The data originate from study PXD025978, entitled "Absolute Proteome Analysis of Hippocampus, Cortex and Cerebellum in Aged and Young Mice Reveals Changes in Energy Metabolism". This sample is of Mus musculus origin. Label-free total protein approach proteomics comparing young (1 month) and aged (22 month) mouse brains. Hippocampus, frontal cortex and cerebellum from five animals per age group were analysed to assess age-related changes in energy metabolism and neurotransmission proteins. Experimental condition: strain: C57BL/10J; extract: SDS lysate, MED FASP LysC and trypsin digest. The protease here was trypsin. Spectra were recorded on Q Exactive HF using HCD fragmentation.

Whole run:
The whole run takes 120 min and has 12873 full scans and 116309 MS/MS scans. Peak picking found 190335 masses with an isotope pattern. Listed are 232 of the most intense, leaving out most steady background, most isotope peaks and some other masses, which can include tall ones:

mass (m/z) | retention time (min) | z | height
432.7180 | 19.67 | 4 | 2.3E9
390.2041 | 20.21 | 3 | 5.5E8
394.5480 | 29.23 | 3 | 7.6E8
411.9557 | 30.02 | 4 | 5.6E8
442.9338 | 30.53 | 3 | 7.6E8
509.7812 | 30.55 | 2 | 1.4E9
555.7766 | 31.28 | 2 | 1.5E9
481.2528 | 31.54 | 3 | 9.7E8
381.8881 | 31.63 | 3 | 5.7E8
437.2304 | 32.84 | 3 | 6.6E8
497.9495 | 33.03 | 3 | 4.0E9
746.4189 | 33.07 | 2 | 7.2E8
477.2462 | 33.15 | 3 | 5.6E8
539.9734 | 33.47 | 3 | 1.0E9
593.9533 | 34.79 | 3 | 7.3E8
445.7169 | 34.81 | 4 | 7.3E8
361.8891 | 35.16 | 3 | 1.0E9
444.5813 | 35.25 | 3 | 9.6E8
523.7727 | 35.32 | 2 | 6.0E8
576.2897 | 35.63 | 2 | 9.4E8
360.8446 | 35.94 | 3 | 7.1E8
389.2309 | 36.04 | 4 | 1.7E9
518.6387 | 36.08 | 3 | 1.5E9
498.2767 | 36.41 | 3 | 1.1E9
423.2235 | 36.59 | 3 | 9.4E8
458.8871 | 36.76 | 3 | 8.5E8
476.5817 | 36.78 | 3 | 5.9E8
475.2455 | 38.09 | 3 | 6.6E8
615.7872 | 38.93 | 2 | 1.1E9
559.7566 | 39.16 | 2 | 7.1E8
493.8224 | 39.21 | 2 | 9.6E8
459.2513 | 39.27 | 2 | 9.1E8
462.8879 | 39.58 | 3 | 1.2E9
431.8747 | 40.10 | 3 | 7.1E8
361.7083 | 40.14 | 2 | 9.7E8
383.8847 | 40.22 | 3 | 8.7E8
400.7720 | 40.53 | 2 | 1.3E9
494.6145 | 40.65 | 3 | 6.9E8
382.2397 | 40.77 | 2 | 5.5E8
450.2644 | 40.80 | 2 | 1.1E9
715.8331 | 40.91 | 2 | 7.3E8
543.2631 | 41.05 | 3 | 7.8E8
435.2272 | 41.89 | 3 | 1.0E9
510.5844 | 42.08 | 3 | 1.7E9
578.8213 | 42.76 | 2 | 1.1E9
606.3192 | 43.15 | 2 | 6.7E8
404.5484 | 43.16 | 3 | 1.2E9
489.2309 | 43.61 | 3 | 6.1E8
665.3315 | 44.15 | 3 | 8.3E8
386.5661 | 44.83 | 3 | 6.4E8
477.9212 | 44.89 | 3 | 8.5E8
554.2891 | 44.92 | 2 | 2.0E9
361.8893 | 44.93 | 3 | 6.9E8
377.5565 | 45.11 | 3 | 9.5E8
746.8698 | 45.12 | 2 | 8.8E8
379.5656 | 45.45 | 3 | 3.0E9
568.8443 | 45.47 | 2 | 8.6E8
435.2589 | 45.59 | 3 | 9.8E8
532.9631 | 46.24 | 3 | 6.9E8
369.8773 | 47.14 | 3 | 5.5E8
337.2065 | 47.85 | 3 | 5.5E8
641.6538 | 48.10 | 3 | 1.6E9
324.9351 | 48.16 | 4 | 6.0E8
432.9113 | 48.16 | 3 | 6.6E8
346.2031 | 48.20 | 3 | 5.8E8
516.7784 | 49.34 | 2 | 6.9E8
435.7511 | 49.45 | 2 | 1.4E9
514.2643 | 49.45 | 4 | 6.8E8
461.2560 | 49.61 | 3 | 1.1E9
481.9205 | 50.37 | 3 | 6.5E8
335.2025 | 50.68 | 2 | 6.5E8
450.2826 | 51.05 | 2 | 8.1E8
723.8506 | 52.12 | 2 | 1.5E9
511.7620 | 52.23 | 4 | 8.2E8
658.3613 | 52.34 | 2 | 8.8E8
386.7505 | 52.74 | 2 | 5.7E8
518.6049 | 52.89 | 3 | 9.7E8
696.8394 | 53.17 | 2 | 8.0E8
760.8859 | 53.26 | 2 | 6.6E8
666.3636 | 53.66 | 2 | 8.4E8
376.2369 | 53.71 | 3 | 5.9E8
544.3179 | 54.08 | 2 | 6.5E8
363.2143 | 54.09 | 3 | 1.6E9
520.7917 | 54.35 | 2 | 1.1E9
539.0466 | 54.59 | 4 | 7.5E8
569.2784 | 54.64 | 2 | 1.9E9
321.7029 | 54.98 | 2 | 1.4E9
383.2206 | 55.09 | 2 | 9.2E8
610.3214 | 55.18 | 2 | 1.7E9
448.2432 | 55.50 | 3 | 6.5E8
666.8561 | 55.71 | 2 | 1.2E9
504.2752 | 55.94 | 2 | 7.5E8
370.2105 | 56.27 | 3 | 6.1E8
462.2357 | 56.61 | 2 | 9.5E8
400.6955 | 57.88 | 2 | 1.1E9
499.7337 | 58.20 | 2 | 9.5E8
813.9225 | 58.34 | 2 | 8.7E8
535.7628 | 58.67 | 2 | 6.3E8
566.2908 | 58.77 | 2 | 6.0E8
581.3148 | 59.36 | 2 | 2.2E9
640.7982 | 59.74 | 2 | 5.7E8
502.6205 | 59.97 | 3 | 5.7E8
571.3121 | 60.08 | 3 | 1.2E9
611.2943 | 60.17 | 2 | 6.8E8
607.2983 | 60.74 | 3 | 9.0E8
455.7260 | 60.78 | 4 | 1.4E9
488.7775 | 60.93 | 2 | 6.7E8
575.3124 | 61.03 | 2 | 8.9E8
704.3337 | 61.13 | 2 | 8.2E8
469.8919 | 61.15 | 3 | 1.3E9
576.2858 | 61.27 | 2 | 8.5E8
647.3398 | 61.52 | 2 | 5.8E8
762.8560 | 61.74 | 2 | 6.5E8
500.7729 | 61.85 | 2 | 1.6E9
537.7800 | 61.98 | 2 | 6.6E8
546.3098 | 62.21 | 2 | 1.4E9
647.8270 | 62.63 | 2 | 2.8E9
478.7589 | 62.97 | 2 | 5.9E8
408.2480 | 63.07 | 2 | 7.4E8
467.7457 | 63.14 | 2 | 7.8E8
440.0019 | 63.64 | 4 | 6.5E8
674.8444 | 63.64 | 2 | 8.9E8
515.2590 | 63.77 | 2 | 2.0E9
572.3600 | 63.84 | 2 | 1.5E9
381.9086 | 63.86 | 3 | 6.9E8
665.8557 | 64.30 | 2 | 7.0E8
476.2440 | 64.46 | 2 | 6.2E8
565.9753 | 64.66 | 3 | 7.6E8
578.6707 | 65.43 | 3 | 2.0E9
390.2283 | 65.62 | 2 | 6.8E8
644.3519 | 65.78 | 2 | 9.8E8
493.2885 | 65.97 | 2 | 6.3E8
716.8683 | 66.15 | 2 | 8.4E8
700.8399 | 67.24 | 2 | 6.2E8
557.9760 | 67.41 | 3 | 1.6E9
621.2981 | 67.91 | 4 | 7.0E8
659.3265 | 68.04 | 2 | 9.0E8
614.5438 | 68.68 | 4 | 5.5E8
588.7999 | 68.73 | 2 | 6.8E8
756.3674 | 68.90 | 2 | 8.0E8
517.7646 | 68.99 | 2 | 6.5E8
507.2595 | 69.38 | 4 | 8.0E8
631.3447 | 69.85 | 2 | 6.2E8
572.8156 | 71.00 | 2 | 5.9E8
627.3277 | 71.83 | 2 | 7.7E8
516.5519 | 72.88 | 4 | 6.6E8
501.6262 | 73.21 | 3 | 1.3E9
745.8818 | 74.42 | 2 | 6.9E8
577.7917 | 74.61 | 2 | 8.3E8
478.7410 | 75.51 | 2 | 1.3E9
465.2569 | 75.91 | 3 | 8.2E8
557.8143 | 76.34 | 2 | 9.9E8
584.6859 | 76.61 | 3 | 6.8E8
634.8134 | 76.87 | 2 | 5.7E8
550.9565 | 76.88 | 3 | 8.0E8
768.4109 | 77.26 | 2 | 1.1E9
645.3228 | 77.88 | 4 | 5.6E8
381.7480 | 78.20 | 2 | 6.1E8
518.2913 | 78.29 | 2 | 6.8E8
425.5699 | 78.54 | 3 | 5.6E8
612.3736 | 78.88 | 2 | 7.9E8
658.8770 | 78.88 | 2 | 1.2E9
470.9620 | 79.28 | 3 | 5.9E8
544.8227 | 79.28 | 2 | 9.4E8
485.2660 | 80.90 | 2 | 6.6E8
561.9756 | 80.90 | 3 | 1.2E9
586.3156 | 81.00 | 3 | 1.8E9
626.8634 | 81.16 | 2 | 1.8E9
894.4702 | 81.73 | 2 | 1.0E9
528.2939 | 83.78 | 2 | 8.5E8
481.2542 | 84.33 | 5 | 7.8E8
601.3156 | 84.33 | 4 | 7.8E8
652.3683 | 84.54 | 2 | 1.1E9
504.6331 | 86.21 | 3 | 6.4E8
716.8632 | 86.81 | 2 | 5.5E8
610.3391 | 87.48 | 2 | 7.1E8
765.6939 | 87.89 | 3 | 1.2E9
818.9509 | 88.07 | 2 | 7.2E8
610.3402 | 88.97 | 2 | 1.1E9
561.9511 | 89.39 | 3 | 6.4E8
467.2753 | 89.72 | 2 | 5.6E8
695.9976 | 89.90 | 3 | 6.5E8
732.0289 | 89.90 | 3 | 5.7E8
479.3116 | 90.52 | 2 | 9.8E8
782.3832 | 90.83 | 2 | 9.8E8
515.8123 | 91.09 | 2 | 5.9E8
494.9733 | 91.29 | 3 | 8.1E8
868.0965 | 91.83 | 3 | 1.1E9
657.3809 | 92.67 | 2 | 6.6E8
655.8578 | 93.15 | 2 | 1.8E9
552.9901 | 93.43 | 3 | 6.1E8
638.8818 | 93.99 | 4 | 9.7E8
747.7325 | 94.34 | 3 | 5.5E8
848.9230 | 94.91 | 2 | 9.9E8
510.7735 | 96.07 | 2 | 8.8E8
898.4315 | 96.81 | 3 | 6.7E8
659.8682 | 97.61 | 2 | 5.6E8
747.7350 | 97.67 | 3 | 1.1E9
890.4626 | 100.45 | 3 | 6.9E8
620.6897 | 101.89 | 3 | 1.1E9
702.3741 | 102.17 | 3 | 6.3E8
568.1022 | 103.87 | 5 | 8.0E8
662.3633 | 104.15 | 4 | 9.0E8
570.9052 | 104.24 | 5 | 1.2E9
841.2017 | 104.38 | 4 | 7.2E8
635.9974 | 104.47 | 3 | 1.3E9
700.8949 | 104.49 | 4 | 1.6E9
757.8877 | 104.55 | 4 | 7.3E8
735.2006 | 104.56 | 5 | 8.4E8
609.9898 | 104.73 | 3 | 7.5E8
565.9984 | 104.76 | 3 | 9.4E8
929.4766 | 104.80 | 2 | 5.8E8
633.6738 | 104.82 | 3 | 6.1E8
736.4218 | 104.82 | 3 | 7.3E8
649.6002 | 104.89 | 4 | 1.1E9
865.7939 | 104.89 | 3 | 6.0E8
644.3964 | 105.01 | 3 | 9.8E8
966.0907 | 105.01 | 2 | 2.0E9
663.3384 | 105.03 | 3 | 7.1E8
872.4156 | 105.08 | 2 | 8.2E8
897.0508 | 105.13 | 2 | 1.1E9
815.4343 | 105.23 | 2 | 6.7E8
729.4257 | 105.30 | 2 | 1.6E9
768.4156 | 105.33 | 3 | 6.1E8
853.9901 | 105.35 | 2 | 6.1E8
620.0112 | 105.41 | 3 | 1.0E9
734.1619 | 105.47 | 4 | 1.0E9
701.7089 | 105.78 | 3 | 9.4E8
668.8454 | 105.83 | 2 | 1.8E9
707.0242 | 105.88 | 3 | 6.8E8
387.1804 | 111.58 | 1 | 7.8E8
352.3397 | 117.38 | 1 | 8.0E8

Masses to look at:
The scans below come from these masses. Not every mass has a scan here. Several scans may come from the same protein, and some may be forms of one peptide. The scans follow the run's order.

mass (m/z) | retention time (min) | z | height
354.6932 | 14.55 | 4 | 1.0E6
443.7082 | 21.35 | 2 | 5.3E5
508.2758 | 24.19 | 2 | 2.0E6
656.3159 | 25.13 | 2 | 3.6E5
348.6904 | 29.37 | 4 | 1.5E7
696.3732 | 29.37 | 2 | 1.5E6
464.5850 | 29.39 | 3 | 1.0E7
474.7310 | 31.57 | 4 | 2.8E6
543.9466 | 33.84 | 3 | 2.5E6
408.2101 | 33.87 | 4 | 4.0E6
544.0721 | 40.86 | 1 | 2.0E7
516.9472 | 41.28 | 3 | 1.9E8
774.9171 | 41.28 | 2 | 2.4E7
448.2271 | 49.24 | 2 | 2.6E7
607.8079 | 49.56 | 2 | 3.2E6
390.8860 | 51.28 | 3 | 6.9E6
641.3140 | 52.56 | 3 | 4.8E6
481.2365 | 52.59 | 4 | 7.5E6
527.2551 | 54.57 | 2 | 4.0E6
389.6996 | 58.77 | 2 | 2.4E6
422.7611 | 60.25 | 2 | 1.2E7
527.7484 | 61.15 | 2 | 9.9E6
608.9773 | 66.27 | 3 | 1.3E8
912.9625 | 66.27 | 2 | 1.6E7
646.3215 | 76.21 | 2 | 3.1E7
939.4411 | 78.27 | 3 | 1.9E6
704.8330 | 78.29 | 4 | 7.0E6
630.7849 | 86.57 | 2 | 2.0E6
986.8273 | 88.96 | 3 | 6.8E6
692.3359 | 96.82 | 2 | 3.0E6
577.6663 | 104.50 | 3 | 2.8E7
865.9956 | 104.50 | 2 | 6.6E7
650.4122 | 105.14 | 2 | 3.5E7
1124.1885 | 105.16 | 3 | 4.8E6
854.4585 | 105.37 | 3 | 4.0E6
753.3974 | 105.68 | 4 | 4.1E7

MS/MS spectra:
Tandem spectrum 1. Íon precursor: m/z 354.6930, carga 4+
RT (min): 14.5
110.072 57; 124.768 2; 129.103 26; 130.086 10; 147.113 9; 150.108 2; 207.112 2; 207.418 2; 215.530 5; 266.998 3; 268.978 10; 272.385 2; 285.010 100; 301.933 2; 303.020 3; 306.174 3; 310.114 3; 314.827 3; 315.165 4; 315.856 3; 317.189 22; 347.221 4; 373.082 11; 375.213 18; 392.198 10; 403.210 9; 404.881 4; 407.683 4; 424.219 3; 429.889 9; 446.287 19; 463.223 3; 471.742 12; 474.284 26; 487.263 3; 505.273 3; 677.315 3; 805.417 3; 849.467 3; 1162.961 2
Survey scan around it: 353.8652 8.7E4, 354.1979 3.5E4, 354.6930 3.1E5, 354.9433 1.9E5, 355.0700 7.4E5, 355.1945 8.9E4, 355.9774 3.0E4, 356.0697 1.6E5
Fragment matches:
  147.11 y1
  317.19 y6²⁺
  805.42 y8
  403.21 y8²⁺
  471.74 y9²⁺
  314.83 y9³⁺
  375.21 b3
  474.28 b4
  306.17 b5²⁺
  392.20 b7²⁺
  404.88 b11³⁺
  129.10 y1-H2O
  130.09 y1-NH3
  463.22 y9-NH3²⁺
  347.22 a3
  446.29 a4
  310.11 internal-HGD
  110.07 imm(H)
ID: RFAVHGDTRATGK [very strong, 99%]
Protein: Tubulin polymerization-promoting protein (Tppp, Q7TQD2)

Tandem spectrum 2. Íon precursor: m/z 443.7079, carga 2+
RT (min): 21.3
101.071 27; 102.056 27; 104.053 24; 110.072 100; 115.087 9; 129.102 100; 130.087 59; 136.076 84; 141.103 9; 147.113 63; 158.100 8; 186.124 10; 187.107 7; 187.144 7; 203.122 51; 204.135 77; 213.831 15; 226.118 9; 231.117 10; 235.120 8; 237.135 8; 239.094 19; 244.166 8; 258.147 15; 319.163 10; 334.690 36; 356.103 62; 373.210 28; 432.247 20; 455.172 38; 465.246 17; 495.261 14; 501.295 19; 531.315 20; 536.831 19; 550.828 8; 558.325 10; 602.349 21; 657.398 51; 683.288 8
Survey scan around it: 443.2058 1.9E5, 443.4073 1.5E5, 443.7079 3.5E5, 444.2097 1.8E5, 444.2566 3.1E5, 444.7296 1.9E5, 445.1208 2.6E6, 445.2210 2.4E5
Fragment matches:
  147.11 y1
  204.14 y2
  319.16 y3
  432.25 y4
  531.32 y5
  334.69 y6²⁺
  356.10 b3
  455.17 b4
  683.29 b6
  129.10 y1-H2O
  130.09 y1-NH3
  186.12 y2-H2O
  187.11 y2-NH3
  237.14 internal-HV
  465.25 internal-HVID
  110.07 imm(H)
ID: DCHVIDGK [very strong, 99%]
Protein: Tubulin polymerization-promoting protein (Tppp, Q7TQD2)

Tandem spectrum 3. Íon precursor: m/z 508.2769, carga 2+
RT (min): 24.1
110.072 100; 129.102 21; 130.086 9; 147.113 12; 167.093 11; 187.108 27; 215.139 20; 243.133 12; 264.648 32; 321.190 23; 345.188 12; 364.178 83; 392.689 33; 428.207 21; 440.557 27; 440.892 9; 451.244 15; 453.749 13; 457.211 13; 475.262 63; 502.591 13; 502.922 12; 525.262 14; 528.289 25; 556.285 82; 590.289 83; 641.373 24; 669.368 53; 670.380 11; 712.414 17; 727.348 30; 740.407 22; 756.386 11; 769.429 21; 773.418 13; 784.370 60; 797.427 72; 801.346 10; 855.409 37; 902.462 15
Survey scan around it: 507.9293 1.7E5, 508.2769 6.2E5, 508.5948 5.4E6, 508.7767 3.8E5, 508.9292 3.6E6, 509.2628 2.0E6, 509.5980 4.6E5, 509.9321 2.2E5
Fragment matches: none
ID: unknown

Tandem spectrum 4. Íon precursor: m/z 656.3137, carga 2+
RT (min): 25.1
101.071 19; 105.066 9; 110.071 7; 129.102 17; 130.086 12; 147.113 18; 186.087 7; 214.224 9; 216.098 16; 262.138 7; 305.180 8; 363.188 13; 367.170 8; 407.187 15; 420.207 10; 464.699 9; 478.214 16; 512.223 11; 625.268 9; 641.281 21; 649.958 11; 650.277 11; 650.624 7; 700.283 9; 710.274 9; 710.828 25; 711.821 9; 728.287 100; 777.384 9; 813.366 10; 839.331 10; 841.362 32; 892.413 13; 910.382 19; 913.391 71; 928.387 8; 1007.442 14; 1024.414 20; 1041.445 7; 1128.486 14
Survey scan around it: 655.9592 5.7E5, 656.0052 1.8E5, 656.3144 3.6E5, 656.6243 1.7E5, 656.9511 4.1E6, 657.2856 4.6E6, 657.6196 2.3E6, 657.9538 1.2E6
Fragment matches:
  147.11 y1
  305.18 y3
  420.21 y4
  777.38 b6
  892.41 b7
  1007.44 b8
  129.10 y1-H2O
  130.09 y1-NH3
  101.07 imm(Q)
ID: SREYQLN(+0.98)DSAK [strong, 85%]
Protein: Guanine nucleotide-binding protein G(o) subunit alpha (Gnao1, P18872)

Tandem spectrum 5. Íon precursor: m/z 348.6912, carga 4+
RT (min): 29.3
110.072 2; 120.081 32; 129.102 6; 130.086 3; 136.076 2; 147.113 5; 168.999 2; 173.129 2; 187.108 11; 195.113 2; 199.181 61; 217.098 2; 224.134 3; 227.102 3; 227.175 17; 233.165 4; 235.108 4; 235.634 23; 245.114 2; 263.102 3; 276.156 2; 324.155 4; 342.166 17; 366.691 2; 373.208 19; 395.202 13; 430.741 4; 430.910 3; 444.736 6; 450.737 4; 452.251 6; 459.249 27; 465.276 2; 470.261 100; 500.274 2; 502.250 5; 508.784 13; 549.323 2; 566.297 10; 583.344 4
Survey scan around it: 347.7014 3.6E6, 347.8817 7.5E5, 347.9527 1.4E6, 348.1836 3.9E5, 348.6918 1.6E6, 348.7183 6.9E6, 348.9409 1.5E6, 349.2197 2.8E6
Fragment matches:
  147.11 y1
  430.74 y7²⁺
  459.25 y8²⁺
  508.78 y9²⁺
  566.30 y10²⁺
  129.10 y1-H2O
  130.09 y1-NH3
  450.74 y8-NH3²⁺
  500.27 y9-NH3²⁺
  233.17 a2
  120.08 imm(F)
ID: LFDVGGQRSERK [strong, 90%]
Protein: Guanine nucleotide-binding protein G(o) subunit alpha (Gnao1, P18872)

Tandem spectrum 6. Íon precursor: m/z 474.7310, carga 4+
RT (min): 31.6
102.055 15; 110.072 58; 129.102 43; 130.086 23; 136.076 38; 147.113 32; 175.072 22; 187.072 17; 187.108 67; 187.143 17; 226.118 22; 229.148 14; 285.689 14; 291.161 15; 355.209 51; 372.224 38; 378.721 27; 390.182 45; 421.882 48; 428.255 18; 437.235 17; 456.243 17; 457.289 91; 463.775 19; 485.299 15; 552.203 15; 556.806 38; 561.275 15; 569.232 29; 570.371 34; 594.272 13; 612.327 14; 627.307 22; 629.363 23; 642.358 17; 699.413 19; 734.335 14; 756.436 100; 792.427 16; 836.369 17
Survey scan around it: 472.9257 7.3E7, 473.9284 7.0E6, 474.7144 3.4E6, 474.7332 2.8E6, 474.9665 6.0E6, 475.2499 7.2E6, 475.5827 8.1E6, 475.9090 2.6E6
Fragment matches: none
ID: unknown

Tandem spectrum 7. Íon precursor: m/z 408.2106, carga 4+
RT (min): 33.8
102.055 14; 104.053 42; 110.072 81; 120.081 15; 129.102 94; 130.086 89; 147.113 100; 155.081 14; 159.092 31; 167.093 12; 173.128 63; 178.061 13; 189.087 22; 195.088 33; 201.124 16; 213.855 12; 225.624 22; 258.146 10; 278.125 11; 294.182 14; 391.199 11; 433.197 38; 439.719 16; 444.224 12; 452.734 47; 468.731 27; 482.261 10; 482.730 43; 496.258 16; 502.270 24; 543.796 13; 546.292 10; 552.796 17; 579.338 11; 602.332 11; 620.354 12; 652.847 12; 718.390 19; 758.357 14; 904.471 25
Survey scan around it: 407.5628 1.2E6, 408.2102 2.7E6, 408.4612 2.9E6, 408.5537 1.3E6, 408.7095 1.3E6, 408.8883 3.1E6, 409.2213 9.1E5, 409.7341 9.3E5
Fragment matches:
  147.11 y1
  718.39 y6
  904.47 y7
  452.73 y7²⁺
  502.27 y8²⁺
  552.80 y9²⁺
  602.33 y10²⁺
  652.85 y11²⁺
  129.10 y1-H2O
  130.09 y1-NH3
  258.15 y2-H2O
  444.22 y7-NH3²⁺
  543.80 y9-H2O²⁺
  167.09 internal-GH-CO
  173.13 internal-TV-CO
  195.09 internal-GH
  201.12 internal-TV
  102.06 imm(E)
  104.05 imm(M)
  110.07 imm(H)
  159.09 imm(W)
ID: MGHTVTVWNRTAEK [very strong, 99%]
Protein: Cytokine-like nuclear factor N-PAC (Glyr1, Q922P9)

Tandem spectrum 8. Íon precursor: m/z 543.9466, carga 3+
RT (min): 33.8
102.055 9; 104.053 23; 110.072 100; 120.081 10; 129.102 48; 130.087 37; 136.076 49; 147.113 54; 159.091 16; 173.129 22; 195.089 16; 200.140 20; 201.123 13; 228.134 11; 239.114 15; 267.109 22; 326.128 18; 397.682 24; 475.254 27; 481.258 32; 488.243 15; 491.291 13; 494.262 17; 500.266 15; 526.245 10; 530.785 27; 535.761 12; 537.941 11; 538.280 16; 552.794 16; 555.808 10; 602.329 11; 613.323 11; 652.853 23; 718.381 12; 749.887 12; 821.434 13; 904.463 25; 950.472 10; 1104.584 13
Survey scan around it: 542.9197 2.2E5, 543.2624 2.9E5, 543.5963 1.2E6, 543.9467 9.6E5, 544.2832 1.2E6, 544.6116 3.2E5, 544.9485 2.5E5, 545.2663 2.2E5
The same neutral mass as scan 7, in a different charge state and at about the same time. Shared peaks include that scan's y1, y6, y7, y9²⁺, y10²⁺ and y11²⁺.
Fragment matches:
  147.11 y1
  718.38 y6
  904.46 y7
  1104.58 y9
  552.79 y9²⁺
  602.33 y10²⁺
  652.85 y11²⁺
  481.26 y12³⁺
  749.89 y13²⁺
  500.27 y13³⁺
  326.13 b3
  526.25 b5
  129.10 y1-H2O
  130.09 y1-NH3
  537.94 parent-H2O³⁺
  173.13 internal-TV-CO
  195.09 internal-GH
  201.12 internal-TV
  239.11 internal-HT
  102.06 imm(E)
  104.05 imm(M)
  110.07 imm(H)
  159.09 imm(W)
  538.28 parent-H2O³⁺ 13C
ID: MGHTVTVWNRTAEK [very strong, 99%]
Protein: Cytokine-like nuclear factor N-PAC (Glyr1, Q922P9)

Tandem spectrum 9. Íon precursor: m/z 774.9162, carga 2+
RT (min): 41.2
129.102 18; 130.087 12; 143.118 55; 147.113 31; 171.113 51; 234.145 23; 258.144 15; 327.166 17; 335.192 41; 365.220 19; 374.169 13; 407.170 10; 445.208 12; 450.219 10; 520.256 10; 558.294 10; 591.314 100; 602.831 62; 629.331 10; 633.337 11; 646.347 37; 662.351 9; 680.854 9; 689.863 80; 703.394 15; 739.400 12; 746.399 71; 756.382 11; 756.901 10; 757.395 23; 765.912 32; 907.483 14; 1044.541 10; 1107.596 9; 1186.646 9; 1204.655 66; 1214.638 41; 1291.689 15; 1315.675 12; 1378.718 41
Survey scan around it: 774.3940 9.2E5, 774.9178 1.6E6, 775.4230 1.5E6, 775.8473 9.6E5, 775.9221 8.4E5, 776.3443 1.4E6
Fragment matches:
  147.11 y1
  234.15 y2
  335.19 y3
  450.22 y4
  907.48 y8
  1107.60 y10
  1204.66 y11
  602.83 y11²⁺
  1291.69 y12
  646.35 y12²⁺
  1378.72 y13
  689.86 y13²⁺
  739.40 y14²⁺
  171.11 b2
  258.14 b3
  1214.64 b12
  1315.68 b13
  129.10 y1-H2O
  130.09 y1-NH3
  1186.65 y11-H2O
  680.85 y13-H2O²⁺
  327.17 b4-H2O
  143.12 a2
  765.91 parent-H2O²⁺
ID: AVSSPTVSRLTDTSK [very strong, 99%]
Protein: Tubulin polymerization-promoting protein (Tppp, Q7TQD2)

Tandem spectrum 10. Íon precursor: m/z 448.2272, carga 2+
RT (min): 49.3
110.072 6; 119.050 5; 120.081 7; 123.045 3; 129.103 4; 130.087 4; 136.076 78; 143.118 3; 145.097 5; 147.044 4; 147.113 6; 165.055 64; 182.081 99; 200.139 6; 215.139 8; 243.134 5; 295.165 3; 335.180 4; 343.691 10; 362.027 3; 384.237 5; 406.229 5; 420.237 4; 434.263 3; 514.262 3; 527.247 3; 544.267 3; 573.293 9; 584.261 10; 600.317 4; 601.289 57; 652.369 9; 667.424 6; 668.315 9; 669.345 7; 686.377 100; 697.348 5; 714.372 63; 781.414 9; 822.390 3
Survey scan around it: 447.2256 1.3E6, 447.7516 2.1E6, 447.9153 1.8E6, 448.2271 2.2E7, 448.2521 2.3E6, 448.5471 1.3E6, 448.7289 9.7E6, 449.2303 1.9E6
Fragment matches:
  182.08 y1
  295.17 y2
  668.32 y6
  384.24 b3
  544.27 b5
  601.29 b6
  714.37 b7
  584.26 b6-NH3
  697.35 b7-NH3
  200.14 a2
  573.29 a6
  686.38 a7
  136.08 imm(Y)
ID: NLRGCGLY [very strong, 99%]
Protein: Guanine nucleotide-binding protein G(o) subunit alpha (Gnao1, P18872)

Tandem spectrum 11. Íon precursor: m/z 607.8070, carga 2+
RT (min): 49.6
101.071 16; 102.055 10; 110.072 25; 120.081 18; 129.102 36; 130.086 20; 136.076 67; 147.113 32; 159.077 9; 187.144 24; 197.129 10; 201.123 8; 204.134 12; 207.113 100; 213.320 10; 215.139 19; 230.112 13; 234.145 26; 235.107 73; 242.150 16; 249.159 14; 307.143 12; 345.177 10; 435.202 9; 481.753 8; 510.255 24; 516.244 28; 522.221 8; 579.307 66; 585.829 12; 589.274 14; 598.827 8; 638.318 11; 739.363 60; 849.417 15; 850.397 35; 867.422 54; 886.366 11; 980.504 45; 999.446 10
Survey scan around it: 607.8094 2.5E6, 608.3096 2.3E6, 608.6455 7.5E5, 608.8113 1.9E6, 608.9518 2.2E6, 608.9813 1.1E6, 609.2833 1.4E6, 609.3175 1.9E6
Fragment matches:
  147.11 y1
  234.15 y2
  510.26 y4
  638.32 y5
  739.36 y6
  867.42 y7
  980.50 y8
  235.11 b2
  129.10 y1-H2O
  130.09 y1-NH3
  345.18 y3-H2O
  849.42 y7-H2O
  850.40 y7-NH3
  481.75 y8-H2O²⁺
  207.11 a2
  230.11 internal-QT
  242.15 internal-IQ
  101.07 imm(Q)
  102.06 imm(E)
  120.08 imm(F)
  136.08 imm(Y)
ID: AYIQTQFESK [very strong, 99%]
Protein: Guanine nucleotide-binding protein G(o) subunit alpha (Gnao1, P18872)

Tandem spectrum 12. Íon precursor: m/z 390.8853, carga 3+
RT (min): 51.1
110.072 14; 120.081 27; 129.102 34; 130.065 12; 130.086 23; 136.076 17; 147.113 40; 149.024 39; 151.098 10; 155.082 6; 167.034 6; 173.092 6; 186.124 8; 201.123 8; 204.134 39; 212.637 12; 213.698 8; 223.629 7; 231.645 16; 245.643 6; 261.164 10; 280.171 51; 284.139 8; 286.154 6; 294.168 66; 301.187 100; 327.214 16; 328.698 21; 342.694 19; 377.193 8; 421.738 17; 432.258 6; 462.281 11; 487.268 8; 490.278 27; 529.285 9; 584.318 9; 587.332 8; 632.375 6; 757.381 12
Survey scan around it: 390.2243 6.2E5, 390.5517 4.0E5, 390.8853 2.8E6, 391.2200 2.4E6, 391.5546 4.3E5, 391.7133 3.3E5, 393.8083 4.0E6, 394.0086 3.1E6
Fragment matches:
  147.11 y1
  204.13 y2
  301.19 y3
  151.10 y3²⁺
  487.27 y4
  584.32 y5
  529.29 y9²⁺
  327.21 b3
  490.28 b4
  245.64 b4²⁺
  587.33 b5
  294.17 b5²⁺
  342.69 b6²⁺
  129.10 y1-H2O
  130.09 y1-NH3
  186.12 y2-H2O
  462.28 a4
  155.08 internal-PG
  284.14 internal-PW
  377.19 internal-GRY
  136.08 imm(Y)
ID: LGRYPPWPGK [very strong, 99%]
Protein: Cytokine-like nuclear factor N-PAC (Glyr1, Q922P9)

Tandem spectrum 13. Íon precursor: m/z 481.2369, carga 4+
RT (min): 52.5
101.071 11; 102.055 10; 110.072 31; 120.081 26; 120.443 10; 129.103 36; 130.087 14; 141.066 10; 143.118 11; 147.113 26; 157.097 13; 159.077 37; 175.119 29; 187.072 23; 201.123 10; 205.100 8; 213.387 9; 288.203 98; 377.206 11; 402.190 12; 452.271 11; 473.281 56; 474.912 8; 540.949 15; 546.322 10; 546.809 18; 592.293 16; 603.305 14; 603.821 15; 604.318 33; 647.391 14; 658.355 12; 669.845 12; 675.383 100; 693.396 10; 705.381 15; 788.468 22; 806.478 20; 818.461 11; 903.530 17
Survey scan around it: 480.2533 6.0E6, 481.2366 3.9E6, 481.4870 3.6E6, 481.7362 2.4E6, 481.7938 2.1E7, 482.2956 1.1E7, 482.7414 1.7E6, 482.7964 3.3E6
Fragment matches:
  147.11 y1
  377.21 y3
  592.29 y5
  705.38 y6
  818.46 y7
  540.95 y13³⁺
  187.07 b2
  129.10 y1-H2O
  130.09 y1-NH3
  159.08 a2
  101.07 imm(Q)
  102.06 imm(E)
  110.07 imm(H)
  120.08 imm(F)
ID: DADPHFHHFLLSQTEK [strong, 90%]
Protein: Cytokine-like nuclear factor N-PAC (Glyr1, Q922P9)

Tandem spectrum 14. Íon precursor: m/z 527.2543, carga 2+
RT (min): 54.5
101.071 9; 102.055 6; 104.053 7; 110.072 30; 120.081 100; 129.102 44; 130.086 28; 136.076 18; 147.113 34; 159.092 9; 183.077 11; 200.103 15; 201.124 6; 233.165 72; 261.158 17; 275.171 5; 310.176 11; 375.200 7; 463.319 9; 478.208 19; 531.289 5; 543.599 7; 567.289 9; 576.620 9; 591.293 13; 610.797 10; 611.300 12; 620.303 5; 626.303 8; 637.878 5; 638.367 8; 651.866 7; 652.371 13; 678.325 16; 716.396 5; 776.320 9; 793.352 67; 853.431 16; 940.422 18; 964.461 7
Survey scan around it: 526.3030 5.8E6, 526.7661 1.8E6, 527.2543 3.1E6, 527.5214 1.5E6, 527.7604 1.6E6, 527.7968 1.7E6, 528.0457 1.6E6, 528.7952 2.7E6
Fragment matches:
  147.11 y1
  375.20 y3
  478.21 y4
  591.29 y5
  678.33 y6
  940.42 y8
  261.16 b2
  793.35 b7
  129.10 y1-H2O
  130.09 y1-NH3
  776.32 b7-NH3
  233.17 a2
  201.12 internal-SI
  120.08 imm(F)
ID: LFDSICNNK [very strong, 99%]
Protein: Guanine nucleotide-binding protein G(o) subunit alpha (Gnao1, P18872) (or a close relative)

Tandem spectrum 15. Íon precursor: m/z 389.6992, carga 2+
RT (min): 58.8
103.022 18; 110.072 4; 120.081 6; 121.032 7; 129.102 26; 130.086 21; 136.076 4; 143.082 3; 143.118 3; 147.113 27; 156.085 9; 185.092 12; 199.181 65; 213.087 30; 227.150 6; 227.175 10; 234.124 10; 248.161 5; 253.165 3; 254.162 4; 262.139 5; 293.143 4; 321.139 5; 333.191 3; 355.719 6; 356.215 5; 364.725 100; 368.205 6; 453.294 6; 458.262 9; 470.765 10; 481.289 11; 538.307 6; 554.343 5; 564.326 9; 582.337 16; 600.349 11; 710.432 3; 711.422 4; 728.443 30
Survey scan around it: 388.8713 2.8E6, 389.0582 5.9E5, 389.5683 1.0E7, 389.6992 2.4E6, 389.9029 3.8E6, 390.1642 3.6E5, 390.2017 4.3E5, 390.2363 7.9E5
Fragment matches: none
ID: none found

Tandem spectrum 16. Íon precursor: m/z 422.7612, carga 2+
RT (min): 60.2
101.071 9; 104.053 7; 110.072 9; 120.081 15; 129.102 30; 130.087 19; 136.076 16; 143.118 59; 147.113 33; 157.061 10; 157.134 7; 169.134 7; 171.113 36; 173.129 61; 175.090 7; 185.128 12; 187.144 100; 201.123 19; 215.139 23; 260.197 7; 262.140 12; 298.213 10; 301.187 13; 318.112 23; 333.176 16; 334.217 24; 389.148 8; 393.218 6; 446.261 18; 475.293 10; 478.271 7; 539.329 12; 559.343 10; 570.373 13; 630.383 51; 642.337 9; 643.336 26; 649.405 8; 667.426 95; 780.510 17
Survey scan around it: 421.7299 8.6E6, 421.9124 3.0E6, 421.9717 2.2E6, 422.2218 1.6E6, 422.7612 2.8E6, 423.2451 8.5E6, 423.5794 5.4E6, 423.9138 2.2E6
Fragment matches:
  147.11 y1
  262.14 y2
  333.18 y3
  446.26 y4
  559.34 y5
  630.38 y6
  215.14 b2
  129.10 y1-H2O
  130.09 y1-NH3
  187.14 a2
  298.21 internal-LAI
ID: TLAILADK [very strong, 99%]
Protein: Inositol polyphosphate-4-phosphatase type I A (Inpp4a, Q9EPW0)

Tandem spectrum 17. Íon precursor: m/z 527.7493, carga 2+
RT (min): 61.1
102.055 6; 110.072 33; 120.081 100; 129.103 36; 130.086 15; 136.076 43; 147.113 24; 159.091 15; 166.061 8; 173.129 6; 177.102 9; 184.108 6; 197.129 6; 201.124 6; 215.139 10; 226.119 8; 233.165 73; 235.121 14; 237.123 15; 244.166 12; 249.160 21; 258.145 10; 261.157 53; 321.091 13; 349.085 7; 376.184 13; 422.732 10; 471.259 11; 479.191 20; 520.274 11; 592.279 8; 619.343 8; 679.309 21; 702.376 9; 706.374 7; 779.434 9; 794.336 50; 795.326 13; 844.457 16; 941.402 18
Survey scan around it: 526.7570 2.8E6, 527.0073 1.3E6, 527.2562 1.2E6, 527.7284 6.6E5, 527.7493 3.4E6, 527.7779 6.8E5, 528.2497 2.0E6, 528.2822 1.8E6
Compared with scan 14, this peptide measures about 0.99 Da heavier. Recurring here: that scan's b2 and y1. Moved by the same mass: scan 14's y4 to 479.19, y5 to 592.28, y8 to 941.40.
Fragment matches:
  147.11 y1
  479.19 y4
  592.28 y5
  794.34 y7
  941.40 y8
  261.16 b2
  376.18 b3
  679.31 b6
  129.10 y1-H2O
  130.09 y1-NH3
  233.17 a2
  173.13 internal-SI-CO
  201.12 internal-SI
  120.08 imm(F)
ID: LFDSICNN(+0.98)K [weak, 60%] / LFDSICN(+0.98)NK [very weak, 35%]
Protein: Guanine nucleotide-binding protein G(o) subunit alpha (Gnao1, P18872) (or a close relative)

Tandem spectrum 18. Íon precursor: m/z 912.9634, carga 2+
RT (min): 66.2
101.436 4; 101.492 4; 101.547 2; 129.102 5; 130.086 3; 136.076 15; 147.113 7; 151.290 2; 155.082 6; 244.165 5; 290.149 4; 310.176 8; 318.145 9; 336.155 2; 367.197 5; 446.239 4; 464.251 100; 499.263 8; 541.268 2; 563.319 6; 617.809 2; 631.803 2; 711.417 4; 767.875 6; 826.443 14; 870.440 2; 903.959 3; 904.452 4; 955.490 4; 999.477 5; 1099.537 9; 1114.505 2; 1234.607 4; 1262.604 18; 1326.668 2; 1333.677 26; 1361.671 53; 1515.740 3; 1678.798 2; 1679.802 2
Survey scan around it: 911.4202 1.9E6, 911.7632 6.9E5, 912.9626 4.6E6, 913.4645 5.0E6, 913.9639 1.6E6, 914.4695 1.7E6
Fragment matches:
  147.11 y1
  310.18 y2
  367.20 y3
  464.25 y4
  563.32 y5
  870.44 y8
  999.48 y9
  1114.51 y10
  1326.67 y12
  499.26 b5
  711.42 b7
  826.44 b8
  955.49 b9
  1099.54 b11
  1262.60 b12
  631.80 b12²⁺
  1361.67 b13
  1515.74 b15
  1678.80 b16
  129.10 y1-H2O
  130.09 y1-NH3
  446.24 y4-H2O
  541.27 b11-H2O²⁺
  1234.61 a12
  1333.68 a13
  903.96 parent-H2O²⁺
  904.45 parent-NH3²⁺
  155.08 internal-PG
  318.15 internal-PGY
  136.08 imm(Y)
  1679.80 b16 13C
ID: AGRVDLVDESGYVPGYK [very strong, 99%]
Protein: Tubulin polymerization-promoting protein (Tppp, Q7TQD2)

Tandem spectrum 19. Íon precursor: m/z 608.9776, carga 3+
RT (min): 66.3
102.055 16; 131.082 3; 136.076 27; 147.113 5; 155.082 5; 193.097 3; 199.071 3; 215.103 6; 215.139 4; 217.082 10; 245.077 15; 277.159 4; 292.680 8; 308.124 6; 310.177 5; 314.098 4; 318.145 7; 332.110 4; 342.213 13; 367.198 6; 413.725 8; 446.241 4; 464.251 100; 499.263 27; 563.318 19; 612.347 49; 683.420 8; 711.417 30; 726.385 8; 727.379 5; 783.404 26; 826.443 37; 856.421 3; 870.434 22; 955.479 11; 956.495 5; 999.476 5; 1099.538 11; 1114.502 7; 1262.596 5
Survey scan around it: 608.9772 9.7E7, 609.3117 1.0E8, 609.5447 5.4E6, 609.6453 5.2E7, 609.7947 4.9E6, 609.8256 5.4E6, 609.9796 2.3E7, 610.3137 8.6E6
The same neutral mass as scan 18, at another charge and at about the same time. Recurring here: that scan's y1, y2, y3, y4, y5, y8, y9 and y10.
Fragment matches:
  147.11 y1
  310.18 y2
  367.20 y3
  464.25 y4
  563.32 y5
  726.39 y6
  783.40 y7
  870.43 y8
  999.48 y9
  1114.50 y10
  499.26 b5
  612.35 b6
  711.42 b7
  826.44 b8
  413.73 b8²⁺
  955.48 b9
  1099.54 b11
  1262.60 b12
  446.24 y4-H2O
  683.42 a7
  155.08 internal-PG
  199.07 internal-ES-H2O
  215.10 internal-VD
  217.08 internal-ES
  245.08 internal-DE
  308.12 internal-SGY
  314.10 internal-DES-H2O
  318.15 internal-PGY
  332.11 internal-DES
  102.06 imm(E)
  136.08 imm(Y)
ID: AGRVDLVDESGYVPGYK [very strong, 99%]
Protein: Tubulin polymerization-promoting protein (Tppp, Q7TQD2)

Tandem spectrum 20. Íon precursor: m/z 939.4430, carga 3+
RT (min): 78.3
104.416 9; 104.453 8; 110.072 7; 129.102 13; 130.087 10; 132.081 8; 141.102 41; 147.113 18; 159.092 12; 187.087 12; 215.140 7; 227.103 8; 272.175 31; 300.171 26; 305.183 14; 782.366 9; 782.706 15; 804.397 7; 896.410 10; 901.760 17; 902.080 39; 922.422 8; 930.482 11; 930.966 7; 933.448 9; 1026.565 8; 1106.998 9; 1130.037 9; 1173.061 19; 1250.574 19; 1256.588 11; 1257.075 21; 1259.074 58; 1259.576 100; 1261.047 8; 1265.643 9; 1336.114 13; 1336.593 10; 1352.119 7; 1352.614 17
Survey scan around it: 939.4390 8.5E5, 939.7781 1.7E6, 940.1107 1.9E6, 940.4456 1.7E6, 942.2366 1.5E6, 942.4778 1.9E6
Fragment matches:
  147.11 y1
  305.18 y3
  1173.06 y20²⁺
  1259.07 y22²⁺
  1352.12 y23²⁺
  300.17 b2
  1256.59 b21²⁺
  129.10 y1-H2O
  130.09 y1-NH3
  1250.57 y22-NH3²⁺
  272.18 a2
  933.45 parent-H2O³⁺
  159.09 imm(W)
  1259.58 y22²⁺ 13C
  1352.61 y23²⁺ 13C
ID: LWGDSGIQECFNRSREYQLNDSAK [weak, 60%]
Protein: Guanine nucleotide-binding protein G(o) subunit alpha (Gnao1, P18872), if the peptide is right

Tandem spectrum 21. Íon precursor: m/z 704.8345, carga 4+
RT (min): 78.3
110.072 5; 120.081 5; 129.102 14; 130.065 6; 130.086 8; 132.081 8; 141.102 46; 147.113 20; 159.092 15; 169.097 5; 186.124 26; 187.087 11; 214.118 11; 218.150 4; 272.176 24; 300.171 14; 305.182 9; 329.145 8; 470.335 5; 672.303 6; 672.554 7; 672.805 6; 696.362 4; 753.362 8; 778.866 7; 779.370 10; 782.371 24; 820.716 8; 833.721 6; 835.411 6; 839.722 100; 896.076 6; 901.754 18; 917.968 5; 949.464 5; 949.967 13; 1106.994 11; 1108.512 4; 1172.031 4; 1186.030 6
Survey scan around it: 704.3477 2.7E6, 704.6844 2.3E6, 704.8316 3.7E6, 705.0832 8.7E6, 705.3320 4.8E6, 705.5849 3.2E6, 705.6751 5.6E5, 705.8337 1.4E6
Fragment matches:
  147.11 y1
  218.15 y2
  305.18 y3
  753.36 y19³⁺
  782.37 y20³⁺
  820.72 y21³⁺
  839.72 y22³⁺
  901.75 y23³⁺
  300.17 b2
  129.10 y1-H2O
  130.09 y1-NH3
  272.18 a2
  120.08 imm(F)
  159.09 imm(W)
ID: LWGDSGIQECFNRSREYQLNDSAK [strong, 90%]
Protein: Guanine nucleotide-binding protein G(o) subunit alpha (Gnao1, P18872)

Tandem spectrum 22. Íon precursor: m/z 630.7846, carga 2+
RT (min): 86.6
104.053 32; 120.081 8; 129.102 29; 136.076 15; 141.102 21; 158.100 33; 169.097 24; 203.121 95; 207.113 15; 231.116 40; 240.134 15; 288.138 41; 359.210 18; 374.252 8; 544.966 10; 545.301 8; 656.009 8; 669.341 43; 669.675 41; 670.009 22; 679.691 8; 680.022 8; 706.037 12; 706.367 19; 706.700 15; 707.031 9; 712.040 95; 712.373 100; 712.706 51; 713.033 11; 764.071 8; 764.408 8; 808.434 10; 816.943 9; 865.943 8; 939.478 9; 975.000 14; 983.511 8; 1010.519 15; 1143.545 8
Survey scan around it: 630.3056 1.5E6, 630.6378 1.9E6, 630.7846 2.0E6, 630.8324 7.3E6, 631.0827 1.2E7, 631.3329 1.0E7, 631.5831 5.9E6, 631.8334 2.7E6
Fragment matches:
  129.10 y1-H2O
  207.11 a2
  104.05 imm(M)
  120.08 imm(F)
  136.08 imm(Y)
ID: AYSFAMGCWPK [weak, 60%]
Protein: ERI1 exoribonuclease 3 (Eri3, Q8C460), if the peptide is right

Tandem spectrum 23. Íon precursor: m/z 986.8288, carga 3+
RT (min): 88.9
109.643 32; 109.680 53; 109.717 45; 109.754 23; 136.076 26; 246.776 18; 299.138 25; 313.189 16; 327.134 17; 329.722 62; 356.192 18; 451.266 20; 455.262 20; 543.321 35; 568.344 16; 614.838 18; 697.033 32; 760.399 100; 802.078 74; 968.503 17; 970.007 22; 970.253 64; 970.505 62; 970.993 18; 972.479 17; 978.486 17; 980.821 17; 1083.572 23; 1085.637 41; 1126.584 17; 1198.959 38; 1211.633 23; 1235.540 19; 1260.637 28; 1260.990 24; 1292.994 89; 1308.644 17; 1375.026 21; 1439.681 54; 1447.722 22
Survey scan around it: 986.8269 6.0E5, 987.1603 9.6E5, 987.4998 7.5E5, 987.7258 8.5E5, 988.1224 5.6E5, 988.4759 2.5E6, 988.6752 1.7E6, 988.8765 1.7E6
Fragment matches:
  329.72 y5²⁺
  451.27 y7²⁺
  614.84 y10²⁺
  760.40 y12²⁺
  327.13 b2
  1439.68 b13
  1211.63 y10-NH3
  299.14 a2
  980.82 parent-H2O³⁺
  136.08 imm(Y)
ID: YYLDSLDRIGAGDYQPTEQDILRTR [weak, 60%]
Protein: Guanine nucleotide-binding protein G(o) subunit alpha (Gnao1, P18872), if the peptide is right

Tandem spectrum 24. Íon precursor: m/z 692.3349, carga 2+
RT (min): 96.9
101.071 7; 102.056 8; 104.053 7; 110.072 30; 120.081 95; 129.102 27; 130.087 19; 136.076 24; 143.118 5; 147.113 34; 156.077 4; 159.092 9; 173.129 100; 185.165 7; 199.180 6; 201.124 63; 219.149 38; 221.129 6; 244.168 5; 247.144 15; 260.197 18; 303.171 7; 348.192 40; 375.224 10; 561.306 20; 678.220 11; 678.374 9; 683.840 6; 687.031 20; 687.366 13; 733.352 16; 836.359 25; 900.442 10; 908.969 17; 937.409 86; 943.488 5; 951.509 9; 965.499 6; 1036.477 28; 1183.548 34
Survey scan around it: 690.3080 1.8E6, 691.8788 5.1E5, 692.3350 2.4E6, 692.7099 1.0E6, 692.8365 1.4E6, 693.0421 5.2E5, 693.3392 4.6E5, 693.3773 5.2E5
Fragment matches:
  147.11 y1
  260.20 y2
  375.22 y3
  561.31 y4
  733.35 y6
  836.36 y7
  937.41 y8
  1036.48 y9
  1183.55 y10
  201.12 b2
  348.19 b3
  129.10 y1-H2O
  130.09 y1-NH3
  173.13 a2
  219.15 internal-FV-CO
  247.14 internal-FV
  120.08 imm(F)
  159.09 imm(W)
ID: SIFVTCGDWDLK [very strong, 99%]
Protein: ERI1 exoribonuclease 3 (Eri3, Q8C460)

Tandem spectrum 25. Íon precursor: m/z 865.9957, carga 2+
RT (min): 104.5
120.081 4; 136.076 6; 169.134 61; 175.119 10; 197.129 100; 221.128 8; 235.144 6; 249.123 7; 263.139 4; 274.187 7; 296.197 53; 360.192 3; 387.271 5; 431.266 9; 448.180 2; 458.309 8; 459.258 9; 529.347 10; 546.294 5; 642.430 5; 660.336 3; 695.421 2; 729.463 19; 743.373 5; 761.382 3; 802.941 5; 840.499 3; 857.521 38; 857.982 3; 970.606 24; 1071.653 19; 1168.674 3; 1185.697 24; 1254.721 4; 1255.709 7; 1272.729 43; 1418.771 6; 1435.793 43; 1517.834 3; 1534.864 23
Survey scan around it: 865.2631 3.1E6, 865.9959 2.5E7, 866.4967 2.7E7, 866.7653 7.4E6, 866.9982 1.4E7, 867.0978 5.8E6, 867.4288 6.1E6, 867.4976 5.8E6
Fragment matches:
  175.12 y1
  274.19 y2
  387.27 y3
  458.31 y4
  529.35 y5
  642.43 y6
  729.46 y7
  857.52 y8
  970.61 y9
  1071.65 y10
  1185.70 y11
  1272.73 y12
  1435.79 y13
  1534.86 y14
  197.13 b2
  296.20 b3
  459.26 b4
  546.29 b5
  660.34 b6
  761.38 b7
  840.50 y8-NH3
  1168.67 y11-NH3
  1254.72 y12-H2O
  1255.71 y12-NH3
  1418.77 y13-NH3
  1517.83 y14-NH3
  743.37 b7-H2O
  169.13 a2
  431.27 a4
  235.14 internal-VY-CO
  263.14 internal-VY
  136.08 imm(Y)
ID: PVVYSNTIQSLAAIVR [very strong, 99%]
Protein: Guanine nucleotide-binding protein G(o) subunit alpha (Gnao1, P18872)

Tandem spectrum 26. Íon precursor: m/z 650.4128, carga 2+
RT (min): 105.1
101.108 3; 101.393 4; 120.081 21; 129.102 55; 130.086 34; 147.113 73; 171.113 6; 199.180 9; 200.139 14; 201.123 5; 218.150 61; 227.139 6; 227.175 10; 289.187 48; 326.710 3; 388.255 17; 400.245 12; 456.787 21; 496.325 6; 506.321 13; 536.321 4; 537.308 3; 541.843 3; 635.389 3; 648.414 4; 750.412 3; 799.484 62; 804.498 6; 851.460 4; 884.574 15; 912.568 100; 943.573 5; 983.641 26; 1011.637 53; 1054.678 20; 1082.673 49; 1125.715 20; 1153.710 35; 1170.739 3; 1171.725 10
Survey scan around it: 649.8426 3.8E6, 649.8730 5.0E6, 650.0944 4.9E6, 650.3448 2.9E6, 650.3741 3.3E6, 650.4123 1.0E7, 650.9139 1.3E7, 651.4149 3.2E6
Fragment matches:
  147.11 y1
  218.15 y2
  289.19 y3
  388.26 y4
  648.41 y6
  804.50 y8
  227.14 b2
  496.33 b4
  326.71 b6²⁺
  799.48 b7
  400.25 b7²⁺
  912.57 b8
  456.79 b8²⁺
  1011.64 b9
  506.32 b9²⁺
  1082.67 b10
  541.84 b10²⁺
  1153.71 b11
  129.10 y1-H2O
  130.09 y1-NH3
  200.14 y2-H2O
  201.12 y2-NH3
  943.57 y9-NH3
  536.32 b5-NH3
  635.39 b6-NH3
  884.57 a8
  983.64 a9
  1054.68 a10
  1125.72 a11
  171.11 internal-VA
  199.18 internal-LL-CO
  227.18 internal-LL
  101.11 imm(K)
  120.08 imm(F)
ID: (+42.01)-ALLRGVFIVAAK [very strong, 99%]
Protein: 3-ketoacyl-CoA thiolase, mitochondrial (Acaa2, Q8BWT1)

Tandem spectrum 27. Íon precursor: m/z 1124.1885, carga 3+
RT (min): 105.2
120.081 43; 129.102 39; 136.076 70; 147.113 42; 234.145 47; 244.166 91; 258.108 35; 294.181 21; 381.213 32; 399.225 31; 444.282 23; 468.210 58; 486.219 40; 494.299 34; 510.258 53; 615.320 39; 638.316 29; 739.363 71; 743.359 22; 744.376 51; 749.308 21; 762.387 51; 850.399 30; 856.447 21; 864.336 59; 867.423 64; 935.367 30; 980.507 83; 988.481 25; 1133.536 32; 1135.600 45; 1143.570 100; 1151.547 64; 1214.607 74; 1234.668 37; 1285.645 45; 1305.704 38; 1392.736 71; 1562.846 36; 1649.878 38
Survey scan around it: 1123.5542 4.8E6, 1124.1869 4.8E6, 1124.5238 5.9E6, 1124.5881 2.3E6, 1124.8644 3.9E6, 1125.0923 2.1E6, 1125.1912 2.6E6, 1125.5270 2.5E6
Relative to scan 11, the neutral mass is about 2155.94 Da heavier. Shared peaks include scan 11's y1, y2, y4, y5, y6, y7 and y8.
Fragment matches:
  147.11 y1
  234.15 y2
  510.26 y4
  638.32 y5
  739.36 y6
  867.42 y7
  980.51 y8
  1143.57 y9
  1214.61 y10
  1285.65 y11
  399.23 b4
  615.32 b6
  762.39 b7
  988.48 b9
  1151.55 b10
  129.10 y1-H2O
  850.40 y7-NH3
  381.21 b4-H2O
  494.30 b5-H2O
  744.38 b7-H2O
  1133.54 b10-H2O
  258.11 internal-DAA
  120.08 imm(F)
  136.08 imm(Y)
ID: SPLTICFPEYPGSNTYEDAAAYIQTQFESK [very strong, 99%]
Protein: Guanine nucleotide-binding protein G(o) subunit alpha (Gnao1, P18872)

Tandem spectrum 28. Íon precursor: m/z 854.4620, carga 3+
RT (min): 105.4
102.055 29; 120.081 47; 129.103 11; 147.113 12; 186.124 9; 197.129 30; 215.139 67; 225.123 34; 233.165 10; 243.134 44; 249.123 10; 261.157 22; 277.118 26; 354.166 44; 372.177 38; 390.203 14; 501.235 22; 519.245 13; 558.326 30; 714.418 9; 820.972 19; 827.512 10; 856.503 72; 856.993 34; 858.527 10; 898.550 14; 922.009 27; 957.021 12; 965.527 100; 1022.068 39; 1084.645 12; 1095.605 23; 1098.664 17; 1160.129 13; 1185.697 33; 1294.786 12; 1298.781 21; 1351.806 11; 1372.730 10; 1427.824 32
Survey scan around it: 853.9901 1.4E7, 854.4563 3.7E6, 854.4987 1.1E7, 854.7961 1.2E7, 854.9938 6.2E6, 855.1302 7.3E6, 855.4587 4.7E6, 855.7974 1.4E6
Fragment matches:
  147.11 y1
  261.16 y2
  558.33 y5
  827.51 y7
  898.55 y8
  1098.66 y10
  1185.70 y11
  1298.78 y12
  1427.82 y13
  714.42 y13²⁺
  820.97 y15²⁺
  922.01 y17²⁺
  965.53 y18²⁺
  1022.07 y19²⁺
  1095.61 y20²⁺
  1160.13 y21²⁺
  243.13 b2
  372.18 b3
  519.25 b4
  129.10 y1-H2O
  957.02 y18-NH3²⁺
  225.12 b2-H2O
  354.17 b3-H2O
  501.24 b4-H2O
  102.06 a1
  215.14 a2
  249.12 internal-EF-CO
  277.12 internal-EF
  390.20 internal-LEF
  120.08 imm(F)
ID: ELEFLSMANVELSSLARLPSLNK [very strong, 99%]
Protein: Acidic leucine-rich nuclear phosphoprotein 32 family member E (Anp32e, P97822)

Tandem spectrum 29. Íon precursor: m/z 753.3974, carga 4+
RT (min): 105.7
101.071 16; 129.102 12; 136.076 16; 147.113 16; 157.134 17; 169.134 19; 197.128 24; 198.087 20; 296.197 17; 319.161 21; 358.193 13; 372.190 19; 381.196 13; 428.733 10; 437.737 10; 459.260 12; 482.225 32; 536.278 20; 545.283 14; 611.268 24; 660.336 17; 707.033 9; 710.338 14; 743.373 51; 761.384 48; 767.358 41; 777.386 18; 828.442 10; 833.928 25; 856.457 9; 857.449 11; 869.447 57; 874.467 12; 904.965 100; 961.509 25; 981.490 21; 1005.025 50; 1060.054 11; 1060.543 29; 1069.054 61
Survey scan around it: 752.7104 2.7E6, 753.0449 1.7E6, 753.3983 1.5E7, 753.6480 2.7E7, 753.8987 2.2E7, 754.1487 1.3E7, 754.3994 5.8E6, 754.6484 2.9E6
Relative to scan 25, this peptide measures about 1279.58 Da heavier. Shared peaks include scan 25's b2, b3, b4, b6 and b7.
Fragment matches:
  147.11 y1
  319.16 y3
  482.23 y4
  611.27 y5
  710.34 y6
  767.36 y7
  981.49 y9
  777.39 y14²⁺
  833.93 y15²⁺
  869.45 y16²⁺
  904.97 y17²⁺
  961.51 y18²⁺
  1005.03 y19²⁺
  1069.05 y20²⁺
  197.13 b2
  296.20 b3
  459.26 b4
  660.34 b6
  761.38 b7
  874.47 b8
  129.10 y1-H2O
  1060.05 y20-H2O²⁺
  1060.54 y20-NH3²⁺
  743.37 b7-H2O
  856.46 b8-H2O
  857.45 b8-NH3
  169.13 a2
  101.07 imm(Q)
  136.08 imm(Y)
ID: PVVYSNTIQSLAAIVRAMDTLGVEYGDK [very strong, 99%]
Protein: Guanine nucleotide-binding protein G(o) subunit alpha (Gnao1, P18872)

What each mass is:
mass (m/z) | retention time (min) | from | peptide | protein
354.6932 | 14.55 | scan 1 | RFAVHGDTRATGK | Tppp
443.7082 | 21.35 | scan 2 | DCHVIDGK | Tppp
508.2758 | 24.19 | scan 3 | no label | -
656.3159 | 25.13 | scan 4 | SREYQLN(+0.98)DSAK | Gnao1
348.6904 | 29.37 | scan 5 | LFDVGGQRSERK | Gnao1
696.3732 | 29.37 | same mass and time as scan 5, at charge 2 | LFDVGGQRSERK | Gnao1
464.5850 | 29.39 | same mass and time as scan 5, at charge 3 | LFDVGGQRSERK | Gnao1
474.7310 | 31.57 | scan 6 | no label | -
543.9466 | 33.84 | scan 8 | MGHTVTVWNRTAEK | Glyr1
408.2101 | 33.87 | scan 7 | MGHTVTVWNRTAEK | Glyr1
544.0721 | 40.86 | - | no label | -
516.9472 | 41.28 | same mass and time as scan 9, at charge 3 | AVSSPTVSRLTDTSK | Tppp
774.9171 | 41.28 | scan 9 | AVSSPTVSRLTDTSK | Tppp
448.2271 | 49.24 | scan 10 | NLRGCGLY | Gnao1
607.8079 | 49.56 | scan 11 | AYIQTQFESK | Gnao1
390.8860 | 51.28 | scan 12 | LGRYPPWPGK | Glyr1
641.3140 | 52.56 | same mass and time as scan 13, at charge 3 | DADPHFHHFLLSQTEK | Glyr1
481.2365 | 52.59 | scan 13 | DADPHFHHFLLSQTEK | Glyr1
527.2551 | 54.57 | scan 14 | LFDSICNNK | Gnao1 (or a close relative)
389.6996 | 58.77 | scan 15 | no label | -
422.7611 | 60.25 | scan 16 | TLAILADK | Inpp4a
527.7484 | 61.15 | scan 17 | LFDSICNN(+0.98)K (site uncertain) | Gnao1 (or a close relative)
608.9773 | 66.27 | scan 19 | AGRVDLVDESGYVPGYK | Tppp
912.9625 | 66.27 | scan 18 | AGRVDLVDESGYVPGYK | Tppp
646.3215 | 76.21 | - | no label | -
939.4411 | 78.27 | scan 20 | LWGDSGIQECFNRSREYQLNDSAK (uncertain) | Gnao1, if the peptide is right
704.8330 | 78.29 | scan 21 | LWGDSGIQECFNRSREYQLNDSAK | Gnao1
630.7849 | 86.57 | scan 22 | AYSFAMGCWPK (uncertain) | Eri3, if the peptide is right
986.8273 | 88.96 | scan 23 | YYLDSLDRIGAGDYQPTEQDILRTR (uncertain) | Gnao1, if the peptide is right
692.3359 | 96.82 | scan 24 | SIFVTCGDWDLK | Eri3
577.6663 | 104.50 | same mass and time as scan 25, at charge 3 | PVVYSNTIQSLAAIVR | Gnao1
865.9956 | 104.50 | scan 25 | PVVYSNTIQSLAAIVR | Gnao1
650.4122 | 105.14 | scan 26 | (+42.01)-ALLRGVFIVAAK | Acaa2
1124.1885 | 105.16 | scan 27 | SPLTICFPEYPGSNTYEDAAAYIQTQFESK | Gnao1
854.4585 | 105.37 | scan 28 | ELEFLSMANVELSSLARLPSLNK | Anp32e
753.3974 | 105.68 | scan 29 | PVVYSNTIQSLAAIVRAMDTLGVEYGDK | Gnao1

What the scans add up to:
- Scans 1, 2, 9, 18 and 19: 4 peptides of Tubulin polymerization-promoting protein (Tppp, Q7TQD2). These scans cover residues 56-68, 81-88, 156-170 and 189-205 of its 218 residues.
- Scans 4, 5, 10, 11, 14, 17, 21, 25, 27 and 29: 9 peptides of Guanine nucleotide-binding protein G(o) subunit alpha (Gnao1, P18872). These scans cover residues 71-98, 131-154, 199-210, 250-258, 282-311 and 347-354 of its 354 residues. 1 of the peptides could also come from a close relative. Scans 20 and 23 may belong here too.
- Scans 7, 8, 12 and 13: 3 peptides of Cytokine-like nuclear factor N-PAC (Glyr1, Q922P9). These scans cover residues 16-25, 211-226 and 288-301 of its 546 residues.